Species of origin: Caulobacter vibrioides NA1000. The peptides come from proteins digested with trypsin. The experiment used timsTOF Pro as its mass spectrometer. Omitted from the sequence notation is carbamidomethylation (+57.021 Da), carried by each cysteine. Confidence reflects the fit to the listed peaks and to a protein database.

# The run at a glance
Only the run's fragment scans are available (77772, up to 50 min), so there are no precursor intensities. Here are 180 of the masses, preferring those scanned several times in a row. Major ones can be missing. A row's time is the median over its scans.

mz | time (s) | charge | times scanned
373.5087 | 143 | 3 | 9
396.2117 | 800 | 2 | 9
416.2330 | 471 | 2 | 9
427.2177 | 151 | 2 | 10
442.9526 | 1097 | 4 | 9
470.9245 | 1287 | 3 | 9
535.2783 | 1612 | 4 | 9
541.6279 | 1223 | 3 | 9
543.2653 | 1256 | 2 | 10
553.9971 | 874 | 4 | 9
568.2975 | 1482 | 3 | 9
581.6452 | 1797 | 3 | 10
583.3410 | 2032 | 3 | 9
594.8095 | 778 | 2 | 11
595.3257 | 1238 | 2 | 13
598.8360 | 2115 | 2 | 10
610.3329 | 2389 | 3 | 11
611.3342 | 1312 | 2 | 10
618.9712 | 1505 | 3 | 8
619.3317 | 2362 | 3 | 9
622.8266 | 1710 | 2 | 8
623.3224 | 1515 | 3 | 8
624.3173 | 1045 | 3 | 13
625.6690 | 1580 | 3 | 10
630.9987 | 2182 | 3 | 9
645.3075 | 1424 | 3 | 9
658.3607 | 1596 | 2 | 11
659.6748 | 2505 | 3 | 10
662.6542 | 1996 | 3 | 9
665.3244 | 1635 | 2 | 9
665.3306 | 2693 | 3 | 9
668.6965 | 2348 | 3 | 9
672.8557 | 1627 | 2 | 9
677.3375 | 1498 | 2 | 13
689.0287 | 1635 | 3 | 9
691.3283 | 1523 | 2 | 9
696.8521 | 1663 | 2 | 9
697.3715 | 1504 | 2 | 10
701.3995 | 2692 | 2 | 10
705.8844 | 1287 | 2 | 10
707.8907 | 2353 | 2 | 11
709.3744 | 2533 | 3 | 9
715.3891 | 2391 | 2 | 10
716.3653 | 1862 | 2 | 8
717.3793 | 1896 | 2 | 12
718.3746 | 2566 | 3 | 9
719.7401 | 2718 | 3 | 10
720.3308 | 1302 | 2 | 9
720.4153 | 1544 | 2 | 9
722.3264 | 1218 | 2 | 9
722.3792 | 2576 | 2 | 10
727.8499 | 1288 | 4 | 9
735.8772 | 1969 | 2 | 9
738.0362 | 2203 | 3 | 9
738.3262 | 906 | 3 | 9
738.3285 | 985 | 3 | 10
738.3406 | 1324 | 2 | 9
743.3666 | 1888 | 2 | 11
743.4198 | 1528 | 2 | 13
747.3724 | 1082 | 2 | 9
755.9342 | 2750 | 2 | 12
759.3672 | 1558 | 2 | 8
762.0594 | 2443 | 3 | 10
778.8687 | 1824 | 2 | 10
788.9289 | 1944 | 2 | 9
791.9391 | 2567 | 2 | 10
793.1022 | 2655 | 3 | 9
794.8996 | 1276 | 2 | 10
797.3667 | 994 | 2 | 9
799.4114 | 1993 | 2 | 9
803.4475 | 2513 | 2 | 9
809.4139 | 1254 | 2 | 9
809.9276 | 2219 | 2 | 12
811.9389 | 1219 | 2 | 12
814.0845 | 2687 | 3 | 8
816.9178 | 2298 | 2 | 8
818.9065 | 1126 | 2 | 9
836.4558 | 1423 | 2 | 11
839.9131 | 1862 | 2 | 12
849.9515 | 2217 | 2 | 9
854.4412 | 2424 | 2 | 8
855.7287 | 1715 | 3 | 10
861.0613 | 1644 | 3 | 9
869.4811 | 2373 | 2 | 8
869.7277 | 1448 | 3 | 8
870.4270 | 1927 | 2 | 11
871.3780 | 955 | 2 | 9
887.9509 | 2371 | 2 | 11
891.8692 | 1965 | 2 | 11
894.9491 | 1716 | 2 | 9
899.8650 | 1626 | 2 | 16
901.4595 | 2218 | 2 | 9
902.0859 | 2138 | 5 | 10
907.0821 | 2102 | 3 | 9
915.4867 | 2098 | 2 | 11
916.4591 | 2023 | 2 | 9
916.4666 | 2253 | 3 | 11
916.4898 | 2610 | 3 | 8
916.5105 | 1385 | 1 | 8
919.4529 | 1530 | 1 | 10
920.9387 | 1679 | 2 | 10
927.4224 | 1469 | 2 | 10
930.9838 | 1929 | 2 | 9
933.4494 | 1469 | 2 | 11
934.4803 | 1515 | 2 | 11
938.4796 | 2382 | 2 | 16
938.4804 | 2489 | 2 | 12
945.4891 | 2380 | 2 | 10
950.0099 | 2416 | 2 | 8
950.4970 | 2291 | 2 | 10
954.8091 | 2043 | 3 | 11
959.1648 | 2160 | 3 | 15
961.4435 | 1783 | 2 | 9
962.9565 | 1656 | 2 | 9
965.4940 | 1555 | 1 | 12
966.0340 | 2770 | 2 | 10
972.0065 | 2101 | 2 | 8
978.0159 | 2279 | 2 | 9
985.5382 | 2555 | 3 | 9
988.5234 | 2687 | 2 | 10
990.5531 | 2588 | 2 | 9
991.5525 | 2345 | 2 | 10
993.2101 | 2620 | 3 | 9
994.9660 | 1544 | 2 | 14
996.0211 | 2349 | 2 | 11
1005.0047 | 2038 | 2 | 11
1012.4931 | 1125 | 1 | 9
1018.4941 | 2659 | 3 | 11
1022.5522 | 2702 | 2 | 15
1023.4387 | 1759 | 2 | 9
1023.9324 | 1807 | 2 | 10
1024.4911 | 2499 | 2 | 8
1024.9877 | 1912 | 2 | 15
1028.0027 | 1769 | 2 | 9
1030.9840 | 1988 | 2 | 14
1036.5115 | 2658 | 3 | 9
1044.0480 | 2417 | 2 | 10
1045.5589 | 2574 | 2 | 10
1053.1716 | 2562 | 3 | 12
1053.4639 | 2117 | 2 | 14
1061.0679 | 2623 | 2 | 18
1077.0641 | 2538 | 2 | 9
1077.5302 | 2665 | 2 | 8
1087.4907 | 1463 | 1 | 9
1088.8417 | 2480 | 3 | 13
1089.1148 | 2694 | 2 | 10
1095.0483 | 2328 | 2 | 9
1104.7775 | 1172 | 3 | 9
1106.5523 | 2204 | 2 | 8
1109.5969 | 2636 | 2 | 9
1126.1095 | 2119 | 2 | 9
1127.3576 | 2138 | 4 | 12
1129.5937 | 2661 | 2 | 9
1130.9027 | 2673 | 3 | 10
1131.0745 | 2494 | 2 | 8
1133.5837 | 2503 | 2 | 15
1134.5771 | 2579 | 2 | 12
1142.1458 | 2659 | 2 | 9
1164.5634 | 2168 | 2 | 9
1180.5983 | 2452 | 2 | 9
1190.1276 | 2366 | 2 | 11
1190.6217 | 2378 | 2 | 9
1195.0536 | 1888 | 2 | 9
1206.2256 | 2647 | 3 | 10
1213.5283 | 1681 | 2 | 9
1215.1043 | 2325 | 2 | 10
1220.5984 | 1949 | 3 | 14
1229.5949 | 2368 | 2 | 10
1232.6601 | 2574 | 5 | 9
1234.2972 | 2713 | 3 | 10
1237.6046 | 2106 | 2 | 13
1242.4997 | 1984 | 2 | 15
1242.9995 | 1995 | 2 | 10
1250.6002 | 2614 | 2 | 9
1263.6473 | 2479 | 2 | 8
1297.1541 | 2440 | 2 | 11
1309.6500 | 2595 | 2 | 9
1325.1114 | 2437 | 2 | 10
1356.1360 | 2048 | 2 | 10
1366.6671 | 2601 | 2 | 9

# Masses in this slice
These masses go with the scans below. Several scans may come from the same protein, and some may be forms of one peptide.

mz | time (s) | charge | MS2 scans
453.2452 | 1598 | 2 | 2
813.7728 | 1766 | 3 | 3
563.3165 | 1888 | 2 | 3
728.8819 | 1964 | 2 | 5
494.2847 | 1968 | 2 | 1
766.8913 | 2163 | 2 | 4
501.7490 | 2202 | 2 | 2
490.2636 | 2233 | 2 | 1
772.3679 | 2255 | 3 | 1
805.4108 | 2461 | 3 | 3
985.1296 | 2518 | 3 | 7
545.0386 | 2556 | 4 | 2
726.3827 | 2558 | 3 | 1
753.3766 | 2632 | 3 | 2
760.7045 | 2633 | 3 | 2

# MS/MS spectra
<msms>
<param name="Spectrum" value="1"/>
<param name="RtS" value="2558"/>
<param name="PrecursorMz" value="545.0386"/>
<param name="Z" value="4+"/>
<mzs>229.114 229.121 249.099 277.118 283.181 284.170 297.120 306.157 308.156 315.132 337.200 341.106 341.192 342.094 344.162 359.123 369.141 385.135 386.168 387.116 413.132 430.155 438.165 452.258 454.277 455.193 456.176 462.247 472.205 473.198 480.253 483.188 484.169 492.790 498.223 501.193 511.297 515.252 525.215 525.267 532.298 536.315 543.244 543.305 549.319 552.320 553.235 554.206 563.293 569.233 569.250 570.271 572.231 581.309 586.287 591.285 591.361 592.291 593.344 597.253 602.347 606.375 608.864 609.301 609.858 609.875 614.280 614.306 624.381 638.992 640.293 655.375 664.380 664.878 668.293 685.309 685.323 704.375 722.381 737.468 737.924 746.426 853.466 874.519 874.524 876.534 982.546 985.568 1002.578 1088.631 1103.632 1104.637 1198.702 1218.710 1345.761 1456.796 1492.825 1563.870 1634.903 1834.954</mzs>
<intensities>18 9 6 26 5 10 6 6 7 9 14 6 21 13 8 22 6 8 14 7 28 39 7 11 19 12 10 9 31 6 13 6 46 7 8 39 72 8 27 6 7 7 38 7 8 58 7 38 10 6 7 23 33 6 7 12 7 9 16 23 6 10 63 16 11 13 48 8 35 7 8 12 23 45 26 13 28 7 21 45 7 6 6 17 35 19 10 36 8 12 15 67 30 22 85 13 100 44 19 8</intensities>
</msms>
Matched peaks: 284.170 is y2, 341.192 is y3, 454.277 is y4, 511.297 is y5, 624.381 is y6, 737.468 is y7, 874.524 is y8, 1002.578 is y9, 1103.632 is y10, 552.320 is y10^2, 608.864 is y11^2, 1345.761 is y12, 1492.825 is y13, 1563.870 is y14, 1634.903 is y15, 853.466 is y16^2, 1834.954 is y17, 229.121 is b2, 472.205 is b4, 543.244 is b5, 614.280 is b6, 685.309 is b7, 985.568 is y9-NH3, 543.305 is y10-H2O^2, 1198.702 is y11-H2O, 664.380 is y12-H2O^2, 664.878 is y12-NH3^2, 737.924 is y13-H2O^2, 597.253 is b6-NH3, 668.293 is b7-NH3, 586.287 is a6, 277.118 is int FE, 297.120 is int NEA-H2O, 315.132 is int NEA, 386.168 is int NEAA, 430.155 is int DNEA, 480.253 is int LTQH
Assignment: IDNEAAAFELTQHLIGLGHK
Match confidence: 99%
Source protein: Transcriptional regulator xylR (xylR, A0A0H3CCI6)

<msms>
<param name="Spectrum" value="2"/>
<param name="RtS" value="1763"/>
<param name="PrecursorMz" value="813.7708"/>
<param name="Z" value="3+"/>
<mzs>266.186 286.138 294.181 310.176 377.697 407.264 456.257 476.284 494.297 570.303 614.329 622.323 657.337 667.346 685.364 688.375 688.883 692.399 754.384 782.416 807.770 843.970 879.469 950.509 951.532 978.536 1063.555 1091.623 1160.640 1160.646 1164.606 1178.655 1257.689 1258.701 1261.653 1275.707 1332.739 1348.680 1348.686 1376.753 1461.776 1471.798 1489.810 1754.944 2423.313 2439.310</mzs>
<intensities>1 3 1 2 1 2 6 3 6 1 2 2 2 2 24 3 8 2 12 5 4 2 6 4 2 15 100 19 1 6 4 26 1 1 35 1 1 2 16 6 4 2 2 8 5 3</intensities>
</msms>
Matched peaks: no assignments
Assignment: no reliable match

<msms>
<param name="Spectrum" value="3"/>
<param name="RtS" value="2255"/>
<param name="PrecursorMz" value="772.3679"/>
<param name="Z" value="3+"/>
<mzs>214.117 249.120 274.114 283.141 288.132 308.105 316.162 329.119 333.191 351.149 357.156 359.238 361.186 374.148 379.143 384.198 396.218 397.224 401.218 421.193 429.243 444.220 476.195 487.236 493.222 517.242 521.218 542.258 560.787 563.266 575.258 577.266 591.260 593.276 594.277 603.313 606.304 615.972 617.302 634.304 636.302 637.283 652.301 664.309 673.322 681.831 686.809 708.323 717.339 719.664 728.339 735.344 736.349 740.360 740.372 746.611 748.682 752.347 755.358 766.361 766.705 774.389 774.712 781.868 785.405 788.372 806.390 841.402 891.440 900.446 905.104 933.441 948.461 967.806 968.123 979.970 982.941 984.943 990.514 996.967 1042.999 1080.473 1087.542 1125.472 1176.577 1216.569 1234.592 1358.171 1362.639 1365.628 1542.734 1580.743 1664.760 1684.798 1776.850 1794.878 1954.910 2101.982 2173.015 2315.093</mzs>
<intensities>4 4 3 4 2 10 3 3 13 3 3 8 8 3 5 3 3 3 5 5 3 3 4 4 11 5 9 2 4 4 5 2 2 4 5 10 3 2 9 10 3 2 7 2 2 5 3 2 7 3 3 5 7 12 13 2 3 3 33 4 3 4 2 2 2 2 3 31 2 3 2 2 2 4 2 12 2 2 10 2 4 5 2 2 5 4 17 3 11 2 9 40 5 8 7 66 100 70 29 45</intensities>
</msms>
Matched peaks: 359.238 is y3, 603.313 is y5, 740.372 is y6, 990.514 is y8, 1176.577 is y10, 617.302 is y11^2, 1362.639 is y12, 681.831 is y12^2, 755.358 is y13^2, 1580.743 is y14, 841.402 is y15^2, 1794.878 is y16, 1954.910 is y17, 2101.982 is y18, 2173.015 is y19, 214.117 is b3, 361.186 is b4, 521.218 is b5, 634.304 is b6, 735.344 is b7, 806.390 is b8, 788.372 is b15^2, 1216.569 is y11-NH3, 781.868 is y14-H2O^2, 1664.760 is y15-NH3, 1776.850 is y16-H2O, 717.339 is b7-H2O, 333.191 is a4, 493.222 is a5, 606.304 is a6, 766.361 is precursor-H2O^3, 2315.093 is precursor, 308.105 is int FC, 379.143 is int AFC, 421.193 is int FCL
Assignment: AAAFCLTAFEGGELHHEDLAR
Match confidence: 99%
Source protein: AtzE family amidohydrolase (CCNA_02696, A0A0H3CAH9)

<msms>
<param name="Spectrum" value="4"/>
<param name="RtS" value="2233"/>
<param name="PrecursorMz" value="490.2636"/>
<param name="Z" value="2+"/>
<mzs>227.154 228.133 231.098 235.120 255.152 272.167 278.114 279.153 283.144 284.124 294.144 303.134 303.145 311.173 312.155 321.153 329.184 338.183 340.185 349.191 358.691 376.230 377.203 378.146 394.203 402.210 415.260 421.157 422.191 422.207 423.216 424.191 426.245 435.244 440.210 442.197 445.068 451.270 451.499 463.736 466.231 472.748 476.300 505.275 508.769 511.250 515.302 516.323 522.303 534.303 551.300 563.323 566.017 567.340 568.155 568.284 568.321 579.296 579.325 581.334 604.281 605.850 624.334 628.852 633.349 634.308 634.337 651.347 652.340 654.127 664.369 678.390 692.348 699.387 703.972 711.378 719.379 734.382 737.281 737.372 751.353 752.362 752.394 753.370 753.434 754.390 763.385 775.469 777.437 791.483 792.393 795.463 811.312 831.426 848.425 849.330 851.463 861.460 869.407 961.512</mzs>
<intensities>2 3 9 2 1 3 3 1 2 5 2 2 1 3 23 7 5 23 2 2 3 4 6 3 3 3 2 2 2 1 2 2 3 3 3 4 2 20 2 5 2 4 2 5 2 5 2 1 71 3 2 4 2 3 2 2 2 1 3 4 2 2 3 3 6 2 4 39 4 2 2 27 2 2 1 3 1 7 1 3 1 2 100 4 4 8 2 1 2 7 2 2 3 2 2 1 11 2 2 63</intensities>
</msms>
Matched peaks: 338.183 is y2, 451.270 is y3, 522.303 is y4, 651.347 is y5, 752.394 is y6, 851.463 is y7, 228.133 is b2, 329.184 is b3, 321.153 is y2-NH3, 505.275 is y4-NH3, 734.382 is y6-H2O, 311.173 is b3-H2O, 312.155 is b3-NH3, 440.210 is b4-H2O, 511.250 is b5-H2O, 624.334 is b6-H2O, 231.098 is int TE
Assignment: QVTEALYR
Match confidence: 99%
Source protein: Thiol:disulfide interchange protein dsbA (CCNA_00379, A0A0H3C562)

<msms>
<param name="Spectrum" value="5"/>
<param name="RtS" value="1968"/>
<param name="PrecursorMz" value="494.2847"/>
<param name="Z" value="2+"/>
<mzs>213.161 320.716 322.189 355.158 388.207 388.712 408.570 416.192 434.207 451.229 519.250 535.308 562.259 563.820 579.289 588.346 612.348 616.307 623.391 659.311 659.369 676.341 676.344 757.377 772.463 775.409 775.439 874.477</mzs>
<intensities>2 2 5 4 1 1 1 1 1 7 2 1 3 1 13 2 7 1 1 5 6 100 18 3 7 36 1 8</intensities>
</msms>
Matched peaks: 322.189 is y2, 451.229 is y3, 579.289 is y4, 676.341 is y5, 775.409 is y6, 388.207 is y6^2, 874.477 is y7, 213.161 is b2, 434.207 is y3-NH3, 562.259 is y4-NH3, 659.311 is y5-NH3, 355.158 is int PQE
Assignment: IVVPQEFR
Match confidence: 99%
Source protein: Transcriptional regulator MraZ (mraZ, B8H0A3)

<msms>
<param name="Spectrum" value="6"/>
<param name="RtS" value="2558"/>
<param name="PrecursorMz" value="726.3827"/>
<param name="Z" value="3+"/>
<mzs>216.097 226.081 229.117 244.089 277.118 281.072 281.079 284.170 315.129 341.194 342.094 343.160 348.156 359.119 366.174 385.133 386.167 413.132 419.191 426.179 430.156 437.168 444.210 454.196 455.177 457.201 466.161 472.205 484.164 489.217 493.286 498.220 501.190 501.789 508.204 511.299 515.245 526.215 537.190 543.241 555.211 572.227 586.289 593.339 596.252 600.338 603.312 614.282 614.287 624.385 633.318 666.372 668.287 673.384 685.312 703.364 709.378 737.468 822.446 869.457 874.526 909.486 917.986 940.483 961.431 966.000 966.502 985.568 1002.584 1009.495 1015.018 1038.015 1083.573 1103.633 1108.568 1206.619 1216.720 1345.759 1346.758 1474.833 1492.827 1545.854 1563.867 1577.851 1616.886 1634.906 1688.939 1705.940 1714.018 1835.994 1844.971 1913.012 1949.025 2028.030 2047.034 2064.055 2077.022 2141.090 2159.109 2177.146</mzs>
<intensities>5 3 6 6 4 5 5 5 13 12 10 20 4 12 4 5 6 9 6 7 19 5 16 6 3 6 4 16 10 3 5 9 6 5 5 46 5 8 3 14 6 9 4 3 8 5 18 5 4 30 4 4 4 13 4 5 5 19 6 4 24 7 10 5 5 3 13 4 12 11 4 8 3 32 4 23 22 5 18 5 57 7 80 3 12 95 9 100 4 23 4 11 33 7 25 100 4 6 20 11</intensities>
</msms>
Same neutral mass as scan 1, in a different charge state and at about the same time. The peaks in common include that scan's y7, y8, y9, y10, y12, y13, y14 and y15.
Matched peaks: 284.170 is y2, 341.194 is y3, 511.299 is y5, 624.385 is y6, 737.468 is y7, 874.526 is y8, 1002.584 is y9, 1103.633 is y10, 1216.720 is y11, 1345.759 is y12, 673.384 is y12^2, 1492.827 is y13, 1563.867 is y14, 1634.906 is y15, 1705.940 is y16, 1949.025 is y18, 2064.055 is y19, 229.117 is b2, 343.160 is b3, 472.205 is b4, 543.241 is b5, 614.282 is b6, 685.312 is b7, 961.431 is b9, 985.568 is y9-NH3, 493.286 is y9-NH3^2, 1545.854 is y14-H2O, 1616.886 is y15-H2O, 909.486 is y17-NH3^2, 966.502 is y18-NH3^2, 2047.034 is y19-NH3, 454.196 is b4-H2O, 455.177 is b4-NH3, 526.215 is b5-NH3, 668.287 is b7-NH3, 444.210 is a4, 515.245 is a5, 2177.146 is precursor, 277.118 is int FE, 315.129 is int NEA, 348.156 is int AFE, 359.119 is int DNE, 386.167 is int NEAA, 419.191 is int AAFE, 430.156 is int DNEA
Assignment: IDNEAAAFELTQHLIGLGHK
Match confidence: 99%
Source protein: Transcriptional regulator xylR (xylR, A0A0H3CCI6)

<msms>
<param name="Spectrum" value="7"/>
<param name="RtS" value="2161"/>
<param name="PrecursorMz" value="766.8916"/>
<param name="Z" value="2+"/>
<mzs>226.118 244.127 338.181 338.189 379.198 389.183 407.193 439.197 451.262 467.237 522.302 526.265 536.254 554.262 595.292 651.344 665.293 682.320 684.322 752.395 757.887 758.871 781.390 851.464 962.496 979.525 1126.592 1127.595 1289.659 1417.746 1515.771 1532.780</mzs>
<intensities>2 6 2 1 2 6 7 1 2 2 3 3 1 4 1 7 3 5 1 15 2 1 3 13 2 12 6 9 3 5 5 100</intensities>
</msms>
Compared with scan 4, the neutral mass is about 553.26 Da heavier. Recurring here: scan 4's y2, y3, y4, y5, y6 and y7. Shifted by that mass: scan 4's b2 to 781.390 (b6 here).
Matched peaks: 338.181 is y2, 451.262 is y3, 522.302 is y4, 651.344 is y5, 752.395 is y6, 851.464 is y7, 979.525 is y8, 1126.592 is y9, 1289.659 is y10, 1417.746 is y11, 244.127 is b2, 407.193 is b3, 554.262 is b4, 682.320 is b5, 781.390 is b6, 962.496 is y8-NH3, 226.118 is b2-H2O, 389.183 is b3-H2O, 536.254 is b4-H2O, 665.293 is b5-NH3, 379.198 is a3, 526.265 is a4, 757.887 is precursor-H2O^2, 1532.780 is precursor, 439.197 is int YFQ, 1127.595 is y9 iso1
Assignment: DKYFQVTEALYR
Match confidence: 99%
Source protein: Thiol:disulfide interchange protein dsbA (CCNA_00379, A0A0H3C562)

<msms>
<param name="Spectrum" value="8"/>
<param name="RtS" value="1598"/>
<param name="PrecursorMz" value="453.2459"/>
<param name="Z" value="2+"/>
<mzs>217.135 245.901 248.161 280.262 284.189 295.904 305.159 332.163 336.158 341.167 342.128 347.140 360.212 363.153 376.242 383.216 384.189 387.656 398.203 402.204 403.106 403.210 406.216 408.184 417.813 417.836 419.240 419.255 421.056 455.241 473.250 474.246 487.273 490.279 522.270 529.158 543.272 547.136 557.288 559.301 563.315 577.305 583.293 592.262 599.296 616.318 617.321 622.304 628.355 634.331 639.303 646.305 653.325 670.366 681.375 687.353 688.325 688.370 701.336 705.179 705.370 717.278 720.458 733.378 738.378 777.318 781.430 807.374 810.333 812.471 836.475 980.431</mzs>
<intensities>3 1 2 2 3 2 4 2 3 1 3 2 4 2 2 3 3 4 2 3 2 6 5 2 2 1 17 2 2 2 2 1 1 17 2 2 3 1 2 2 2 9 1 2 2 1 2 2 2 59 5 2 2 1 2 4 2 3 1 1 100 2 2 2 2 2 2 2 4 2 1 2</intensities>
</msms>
Matched peaks: 419.240 is y3, 490.279 is y4, 577.305 is y5, 634.331 is y6, 705.370 is y7, 305.159 is y2-NH3, 473.250 is y4-NH3, 559.301 is y5-H2O, 616.318 is y6-H2O, 687.353 is y7-H2O, 398.203 is b5-H2O
Assignment: SLAGSAPFR
Match confidence: 99%
Source protein: Transcriptional regulator xylR (xylR, A0A0H3CCI6)

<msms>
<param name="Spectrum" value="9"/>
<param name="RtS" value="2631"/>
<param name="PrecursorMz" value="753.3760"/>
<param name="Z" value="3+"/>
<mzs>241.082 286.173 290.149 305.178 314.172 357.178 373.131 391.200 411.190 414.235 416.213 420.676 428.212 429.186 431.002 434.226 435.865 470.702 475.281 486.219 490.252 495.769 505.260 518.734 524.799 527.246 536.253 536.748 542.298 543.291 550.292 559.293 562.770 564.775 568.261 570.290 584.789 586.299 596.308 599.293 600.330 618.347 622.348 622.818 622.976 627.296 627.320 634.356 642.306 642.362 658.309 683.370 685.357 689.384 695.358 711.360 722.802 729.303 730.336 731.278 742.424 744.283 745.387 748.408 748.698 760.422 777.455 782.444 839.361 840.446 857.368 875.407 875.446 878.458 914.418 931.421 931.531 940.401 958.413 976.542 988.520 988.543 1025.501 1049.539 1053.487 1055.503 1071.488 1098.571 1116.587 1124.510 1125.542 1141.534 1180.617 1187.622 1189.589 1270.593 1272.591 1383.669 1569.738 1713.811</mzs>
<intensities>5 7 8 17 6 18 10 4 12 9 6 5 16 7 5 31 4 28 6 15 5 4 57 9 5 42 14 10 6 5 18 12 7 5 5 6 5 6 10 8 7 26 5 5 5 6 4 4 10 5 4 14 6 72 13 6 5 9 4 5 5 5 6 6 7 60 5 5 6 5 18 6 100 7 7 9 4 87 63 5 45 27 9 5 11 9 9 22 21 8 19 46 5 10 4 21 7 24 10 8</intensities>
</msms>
Matched peaks: 305.178 is y3, 434.226 is y4, 505.260 is y5, 618.347 is y6, 689.384 is y7, 760.422 is y8, 875.446 is y9, 988.520 is y10, 1116.587 is y11, 1187.622 is y12, 357.178 is b4, 486.219 is b5, 729.303 is b8, 857.368 is b9, 958.413 is b10, 1071.488 is b11, 1270.593 is b13, 1383.669 is b14, 1569.738 is b16, 416.213 is y4-H2O, 600.330 is y6-H2O, 1098.571 is y11-H2O, 550.292 is y11-NH3^2, 878.458 is y18-NH3^2, 839.361 is b9-H2O, 940.401 is b10-H2O, 1053.487 is b11-H2O, 1124.510 is b12-H2O, 286.173 is int TLA, 314.172 is int IAE, 414.235 is int QTLA, 428.212 is int AQLD
Assignment: LGGEEGGEQTLAQLDAAIAEASK
Match confidence: 99%
Source protein: Thiol:disulfide interchange protein dsbA (CCNA_00379, A0A0H3C562)

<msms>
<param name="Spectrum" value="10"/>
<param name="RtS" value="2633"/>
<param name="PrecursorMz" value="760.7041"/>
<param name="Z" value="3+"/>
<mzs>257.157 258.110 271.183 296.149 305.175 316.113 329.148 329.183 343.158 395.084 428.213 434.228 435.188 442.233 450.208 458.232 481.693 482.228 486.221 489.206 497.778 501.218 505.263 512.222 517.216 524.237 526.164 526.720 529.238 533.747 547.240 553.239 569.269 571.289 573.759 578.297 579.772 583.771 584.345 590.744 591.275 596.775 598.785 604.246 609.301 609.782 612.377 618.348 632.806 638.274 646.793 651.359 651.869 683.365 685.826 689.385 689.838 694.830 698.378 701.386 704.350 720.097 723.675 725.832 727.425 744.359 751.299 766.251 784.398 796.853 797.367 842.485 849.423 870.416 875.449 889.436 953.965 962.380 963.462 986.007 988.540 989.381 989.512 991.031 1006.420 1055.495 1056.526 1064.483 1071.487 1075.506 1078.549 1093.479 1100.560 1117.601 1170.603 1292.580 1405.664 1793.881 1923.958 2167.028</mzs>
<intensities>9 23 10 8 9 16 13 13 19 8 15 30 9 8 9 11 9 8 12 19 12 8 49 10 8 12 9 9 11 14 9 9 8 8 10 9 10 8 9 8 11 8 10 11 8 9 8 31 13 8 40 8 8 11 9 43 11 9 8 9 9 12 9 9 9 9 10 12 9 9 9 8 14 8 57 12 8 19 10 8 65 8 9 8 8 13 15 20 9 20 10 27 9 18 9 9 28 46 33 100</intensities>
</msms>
Compared with scan 9, this peptide measures about 21.98 Da heavier. The peaks in common include that scan's b5, y4, y5, y6, y7, y9 and y10. Moved by the same mass: that scan's b8 to 751.299, b11 to 1093.479, b13 to 1292.580, b14 to 1405.664.
Matched peaks: 434.228 is y4, 505.263 is y5, 618.348 is y6, 689.385 is y7, 875.449 is y9, 988.540 is y10, 701.386 is y14^2, 1923.958 is y19, 1055.495 is y21^2, 2167.028 is y22, 486.221 is b5, 751.299 is b8, 1093.479 is b11, 1292.580 is b13, 1405.664 is b14, 1170.603 is y12-NH3, 889.436 is y18-NH3^2, 953.965 is y19-NH3^2, 1075.506 is y22-NH3^2, 962.380 is b10-H2O, 258.110 is int DAA, 316.113 is int GEE, 428.213 is int AQLD
Assignment: LGGEEGGEQTLAQLDAAIAEASK plus a sodium ion in place of a proton (+21.982 Da), site not determined
Match confidence: 90%
Source protein: Thiol:disulfide interchange protein dsbA (CCNA_00379, A0A0H3C562)

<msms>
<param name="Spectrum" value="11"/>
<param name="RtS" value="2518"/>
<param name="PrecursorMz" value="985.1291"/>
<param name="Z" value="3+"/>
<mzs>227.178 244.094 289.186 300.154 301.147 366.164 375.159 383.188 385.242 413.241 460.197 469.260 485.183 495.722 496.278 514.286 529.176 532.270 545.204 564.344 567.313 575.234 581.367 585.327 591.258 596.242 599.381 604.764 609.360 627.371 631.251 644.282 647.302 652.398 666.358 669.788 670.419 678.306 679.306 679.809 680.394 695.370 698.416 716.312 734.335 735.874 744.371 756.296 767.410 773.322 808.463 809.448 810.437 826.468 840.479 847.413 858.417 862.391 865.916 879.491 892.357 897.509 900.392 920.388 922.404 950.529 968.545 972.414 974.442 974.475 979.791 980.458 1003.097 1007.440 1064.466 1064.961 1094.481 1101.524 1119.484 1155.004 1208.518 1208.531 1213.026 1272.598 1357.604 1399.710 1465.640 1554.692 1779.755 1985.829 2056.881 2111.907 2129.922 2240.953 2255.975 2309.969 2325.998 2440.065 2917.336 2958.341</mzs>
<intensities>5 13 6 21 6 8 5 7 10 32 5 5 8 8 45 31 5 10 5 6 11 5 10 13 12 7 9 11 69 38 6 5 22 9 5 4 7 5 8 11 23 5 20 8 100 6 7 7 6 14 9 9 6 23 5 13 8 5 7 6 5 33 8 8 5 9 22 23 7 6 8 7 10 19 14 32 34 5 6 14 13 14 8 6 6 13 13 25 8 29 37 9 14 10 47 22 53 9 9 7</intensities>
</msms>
Matched peaks: 289.186 is y3, 532.270 is y5, 647.302 is y6, 734.335 is y7, 847.413 is y8, 1007.440 is y9, 1094.481 is y10, 1208.518 is y11, 604.764 is y11^2, 678.306 is y12^2, 1554.692 is y14, 1985.829 is y18, 2056.881 is y19, 1064.466 is y20^2, 2255.975 is y21, 2440.065 is y23, 300.154 is b3, 413.241 is b4, 514.286 is b5, 627.371 is b6, 698.416 is b7, 826.468 is b8, 897.509 is b9, 968.545 is b10, 1399.710 is b14, 716.312 is y7-H2O, 495.722 is y9-NH3^2, 596.242 is y11-NH3^2, 669.788 is y12-NH3^2, 1465.640 is y13-H2O, 1779.755 is y16-H2O, 1119.484 is y21-H2O^2, 2309.969 is y22-NH3, 1155.004 is y22-H2O^2, 496.278 is b5-H2O, 609.360 is b6-H2O, 680.394 is b7-H2O, 808.463 is b8-H2O, 809.448 is b8-NH3, 879.491 is b9-H2O, 950.529 is b10-H2O, 385.242 is a4, 599.381 is a6, 670.419 is a7, 227.178 is int LL, 244.094 is int NE, 1064.961 is y20^2 iso1
Assignment: GELLTIAQAAGMNEAQFNSCLSDENAAK
Match confidence: 99%
Source protein: Thiol:disulfide interchange protein dsbA (CCNA_00379, A0A0H3C562)

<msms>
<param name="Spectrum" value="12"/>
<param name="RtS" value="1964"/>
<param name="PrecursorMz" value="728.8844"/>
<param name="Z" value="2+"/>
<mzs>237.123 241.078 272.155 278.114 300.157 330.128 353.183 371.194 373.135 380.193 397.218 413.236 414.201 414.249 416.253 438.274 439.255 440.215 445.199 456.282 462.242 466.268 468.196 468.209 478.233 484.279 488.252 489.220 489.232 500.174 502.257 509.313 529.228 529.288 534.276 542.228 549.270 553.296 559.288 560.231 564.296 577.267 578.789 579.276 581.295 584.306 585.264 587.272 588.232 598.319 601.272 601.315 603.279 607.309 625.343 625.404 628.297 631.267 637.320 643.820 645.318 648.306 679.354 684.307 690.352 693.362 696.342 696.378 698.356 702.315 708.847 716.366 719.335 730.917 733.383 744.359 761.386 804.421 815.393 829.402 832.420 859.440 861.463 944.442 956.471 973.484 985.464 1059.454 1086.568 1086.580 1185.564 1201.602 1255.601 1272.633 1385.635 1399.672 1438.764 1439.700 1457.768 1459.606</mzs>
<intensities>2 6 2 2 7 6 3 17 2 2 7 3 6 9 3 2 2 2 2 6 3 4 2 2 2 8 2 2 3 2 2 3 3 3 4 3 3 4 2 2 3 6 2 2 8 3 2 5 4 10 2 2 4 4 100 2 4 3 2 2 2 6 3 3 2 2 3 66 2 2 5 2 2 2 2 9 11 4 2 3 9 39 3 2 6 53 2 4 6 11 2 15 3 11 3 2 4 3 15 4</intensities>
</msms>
Matched peaks: 414.249 is y4, 625.343 is y6, 696.378 is y7, 859.440 is y8, 973.484 is y9, 1086.568 is y10, 1201.602 is y11, 1272.633 is y12, 693.362 is y13^2, 371.194 is b4, 484.279 is b5, 598.319 is b6, 761.386 is b7, 832.420 is b8, 397.218 is y4-NH3, 679.354 is y7-NH3, 1255.601 is y12-NH3, 353.183 is b4-H2O, 466.268 is b5-H2O, 581.295 is b6-NH3, 744.359 is b7-NH3, 815.393 is b8-NH3, 456.282 is a5, 733.383 is a7, 804.421 is a8, 278.114 is int NY, 300.157 is int IAD, 380.193 is int APNP, 413.236 is int IADL, 414.201 is int ADLN
Assignment: AIADLNYAPNPAAR
Match confidence: 99%
Source protein: Transcriptional regulator xylR (xylR, A0A0H3CCI6)

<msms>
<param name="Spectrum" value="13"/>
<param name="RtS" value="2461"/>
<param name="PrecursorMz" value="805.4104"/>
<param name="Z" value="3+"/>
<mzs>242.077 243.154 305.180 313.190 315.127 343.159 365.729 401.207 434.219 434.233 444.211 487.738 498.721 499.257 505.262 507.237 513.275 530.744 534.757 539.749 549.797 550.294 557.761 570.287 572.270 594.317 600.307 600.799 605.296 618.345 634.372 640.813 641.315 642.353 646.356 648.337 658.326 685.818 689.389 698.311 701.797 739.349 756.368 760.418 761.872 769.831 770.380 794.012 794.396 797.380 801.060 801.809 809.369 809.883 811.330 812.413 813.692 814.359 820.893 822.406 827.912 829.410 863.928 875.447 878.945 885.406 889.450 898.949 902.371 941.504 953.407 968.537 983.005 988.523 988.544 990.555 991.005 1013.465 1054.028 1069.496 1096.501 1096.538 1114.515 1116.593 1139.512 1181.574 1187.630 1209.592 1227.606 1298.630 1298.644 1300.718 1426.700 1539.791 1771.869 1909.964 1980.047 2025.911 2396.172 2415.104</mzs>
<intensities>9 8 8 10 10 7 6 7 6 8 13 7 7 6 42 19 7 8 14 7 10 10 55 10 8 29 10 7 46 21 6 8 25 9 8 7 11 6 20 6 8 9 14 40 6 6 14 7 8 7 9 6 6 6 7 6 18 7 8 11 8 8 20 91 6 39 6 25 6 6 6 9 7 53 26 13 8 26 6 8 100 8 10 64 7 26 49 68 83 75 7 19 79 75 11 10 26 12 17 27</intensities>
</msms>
Against scan 9, this peptide measures about 156.10 Da heavier. The peaks in common include scan 9's y5, y6, y7, y8, y9, y10, y11 and y12. Moved by the same mass: that scan's b4 to 513.275 (b5 here), b8 to 885.406 (b9 here), b9 to 1013.465 (b10 here), b10 to 1114.515 (b11 here), b11 to 1227.606 (b12 here).
Matched peaks: 305.180 is y3, 434.219 is y4, 505.262 is y5, 618.345 is y6, 689.389 is y7, 760.418 is y8, 875.447 is y9, 988.523 is y10, 1116.593 is y11, 1187.630 is y12, 594.317 is y12^2, 1300.718 is y13, 513.275 is b5, 756.368 is b8, 885.406 is b9, 1013.465 is b10, 507.237 is b10^2, 1114.515 is b11, 557.761 is b11^2, 1227.606 is b12, 1298.630 is b13, 1426.700 is b14, 1539.791 is b15, 770.380 is b15^2, 827.912 is b16^2, 898.949 is b18^2, 1909.964 is b19, 991.005 is b20^2, 549.797 is y11-H2O^2, 550.294 is y11-NH3^2, 642.353 is y13-NH3^2, 739.349 is b8-NH3, 498.721 is b10-NH3^2, 1096.501 is b11-H2O, 1209.592 is b12-H2O, 605.296 is b12-H2O^2, 640.813 is b13-H2O^2, 641.315 is b13-NH3^2, 761.872 is b15-NH3^2, 313.190 is int LAQ
Assignment: RLGGEEGGEQTLAQLDAAIAEASK
Match confidence: 99%
Source protein: Thiol:disulfide interchange protein dsbA (CCNA_00379, A0A0H3C562)

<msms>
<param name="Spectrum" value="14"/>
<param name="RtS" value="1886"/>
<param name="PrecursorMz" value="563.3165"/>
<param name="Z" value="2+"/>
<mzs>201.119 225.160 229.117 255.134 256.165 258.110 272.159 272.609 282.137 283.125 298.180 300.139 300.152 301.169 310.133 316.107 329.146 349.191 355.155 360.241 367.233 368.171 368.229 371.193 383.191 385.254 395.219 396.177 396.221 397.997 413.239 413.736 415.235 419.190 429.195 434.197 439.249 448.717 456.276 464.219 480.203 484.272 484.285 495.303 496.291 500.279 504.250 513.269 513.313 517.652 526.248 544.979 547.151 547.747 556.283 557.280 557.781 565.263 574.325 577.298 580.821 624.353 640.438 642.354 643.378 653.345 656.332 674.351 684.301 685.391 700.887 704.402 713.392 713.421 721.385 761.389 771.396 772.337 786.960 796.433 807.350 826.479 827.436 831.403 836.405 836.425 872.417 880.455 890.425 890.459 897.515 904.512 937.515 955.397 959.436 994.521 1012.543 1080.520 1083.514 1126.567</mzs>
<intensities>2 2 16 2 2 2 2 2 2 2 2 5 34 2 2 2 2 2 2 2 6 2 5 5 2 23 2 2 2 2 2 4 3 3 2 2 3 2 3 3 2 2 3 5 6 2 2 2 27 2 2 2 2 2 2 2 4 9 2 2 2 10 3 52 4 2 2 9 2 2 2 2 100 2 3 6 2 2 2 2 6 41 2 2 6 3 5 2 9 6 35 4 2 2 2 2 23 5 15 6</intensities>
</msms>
Matched peaks: 385.254 is y3, 513.313 is y4, 642.354 is y5, 713.392 is y6, 826.479 is y7, 413.736 is y7^2, 897.515 is y8, 1012.543 is y9, 229.117 is b2, 300.152 is b3, 413.239 is b4, 484.272 is b5, 368.229 is y3-NH3, 495.303 is y4-H2O, 496.291 is y4-NH3, 624.353 is y5-H2O, 994.521 is y9-H2O, 272.159 is a3, 256.165 is int ALA, 258.110 is int EQ, 329.146 is int AEQ, 371.193 is int DALA
Assignment: LDALAEQPLR
Match confidence: 99%
Source protein: AtzE family amidohydrolase (CCNA_02696, A0A0H3CAH9)

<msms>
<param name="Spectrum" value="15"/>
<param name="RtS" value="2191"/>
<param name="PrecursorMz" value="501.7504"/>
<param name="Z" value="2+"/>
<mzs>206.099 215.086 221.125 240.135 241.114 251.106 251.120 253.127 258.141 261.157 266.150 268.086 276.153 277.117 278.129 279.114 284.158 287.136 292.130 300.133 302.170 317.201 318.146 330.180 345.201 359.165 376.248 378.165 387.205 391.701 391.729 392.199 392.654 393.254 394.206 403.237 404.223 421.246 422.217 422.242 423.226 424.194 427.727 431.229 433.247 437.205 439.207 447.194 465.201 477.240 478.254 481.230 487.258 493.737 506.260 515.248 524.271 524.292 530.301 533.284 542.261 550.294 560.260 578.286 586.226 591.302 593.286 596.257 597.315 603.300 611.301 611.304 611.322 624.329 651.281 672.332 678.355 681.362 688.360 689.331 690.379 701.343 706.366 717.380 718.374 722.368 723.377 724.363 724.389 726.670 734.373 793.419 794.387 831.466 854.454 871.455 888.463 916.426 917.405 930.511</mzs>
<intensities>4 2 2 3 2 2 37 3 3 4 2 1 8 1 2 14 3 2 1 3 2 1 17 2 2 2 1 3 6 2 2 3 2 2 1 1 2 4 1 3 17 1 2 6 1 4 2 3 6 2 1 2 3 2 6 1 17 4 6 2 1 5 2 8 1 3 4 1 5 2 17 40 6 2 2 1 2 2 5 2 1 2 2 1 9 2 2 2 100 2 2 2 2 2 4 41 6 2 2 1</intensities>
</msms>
Matched peaks: 276.153 is y2, 423.226 is y3, 524.271 is y4, 611.304 is y5, 724.389 is y6, 871.455 is y7, 279.114 is b2, 392.199 is b3, 258.141 is y2-H2O, 506.260 is y4-H2O, 593.286 is y5-H2O, 706.366 is y6-H2O, 251.120 is a2, 277.117 is int FE, 284.158 is int LST-H2O, 302.170 is int LST, 378.165 is int TFE, 465.201 is int STFE
Assignment: MFLSTFEK
Match confidence: 99%
Source protein: Transcriptional regulator MraZ (mraZ, B8H0A3)

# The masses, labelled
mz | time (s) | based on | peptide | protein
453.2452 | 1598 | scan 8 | SLAGSAPFR | xylR
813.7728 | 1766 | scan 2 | not assigned | -
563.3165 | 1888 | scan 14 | LDALAEQPLR | AtzE family amidohydrolase (A0A0H3CAH9)
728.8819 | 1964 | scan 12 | AIADLNYAPNPAAR | xylR
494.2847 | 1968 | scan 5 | IVVPQEFR | mraZ
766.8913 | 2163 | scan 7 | DKYFQVTEALYR | Thiol:disulfide interchange protein dsbA (A0A0H3C562)
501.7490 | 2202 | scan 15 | MFLSTFEK | mraZ
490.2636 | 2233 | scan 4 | QVTEALYR | Thiol:disulfide interchange protein dsbA (A0A0H3C562)
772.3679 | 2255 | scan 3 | AAAFCLTAFEGGELHHEDLAR | AtzE family amidohydrolase (A0A0H3CAH9)
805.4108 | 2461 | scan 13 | RLGGEEGGEQTLAQLDAAIAEASK | Thiol:disulfide interchange protein dsbA (A0A0H3C562)
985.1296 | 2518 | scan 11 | GELLTIAQAAGMNEAQFNSCLSDENAAK | Thiol:disulfide interchange protein dsbA (A0A0H3C562)
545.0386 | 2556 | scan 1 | IDNEAAAFELTQHLIGLGHK | xylR
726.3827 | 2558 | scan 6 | IDNEAAAFELTQHLIGLGHK | xylR
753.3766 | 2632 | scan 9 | LGGEEGGEQTLAQLDAAIAEASK | Thiol:disulfide interchange protein dsbA (A0A0H3C562)
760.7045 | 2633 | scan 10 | LGGEEGGEQTLAQLDAAIAEASK, carrying a sodium ion in place of a proton (+21.982 Da) at an undetermined site | Thiol:disulfide interchange protein dsbA (A0A0H3C562)

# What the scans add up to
- Scans 1, 6, 8 and 12: 3 peptides of Transcriptional regulator xylR (xylR, A0A0H3CCI6). These scans cover residues 53-75 and 172-191 of its 351 residues.
- Scans 3 and 14: 2 peptides of AtzE family amidohydrolase (CCNA_02696, A0A0H3CAH9). These scans cover residues 251-260 and 303-323 of its 464 residues.
- Scans 4, 7, 9, 10, 11 and 13: 5 peptides of Thiol:disulfide interchange protein dsbA (CCNA_00379, A0A0H3C562). These scans cover residues 104-115, 128-155 and 181-204 of its 204 residues.
- Scans 5 and 15: 2 peptides of Transcriptional regulator MraZ (mraZ, B8H0A3). These scans cover residues 1-8 and 16-23 of its 156 residues.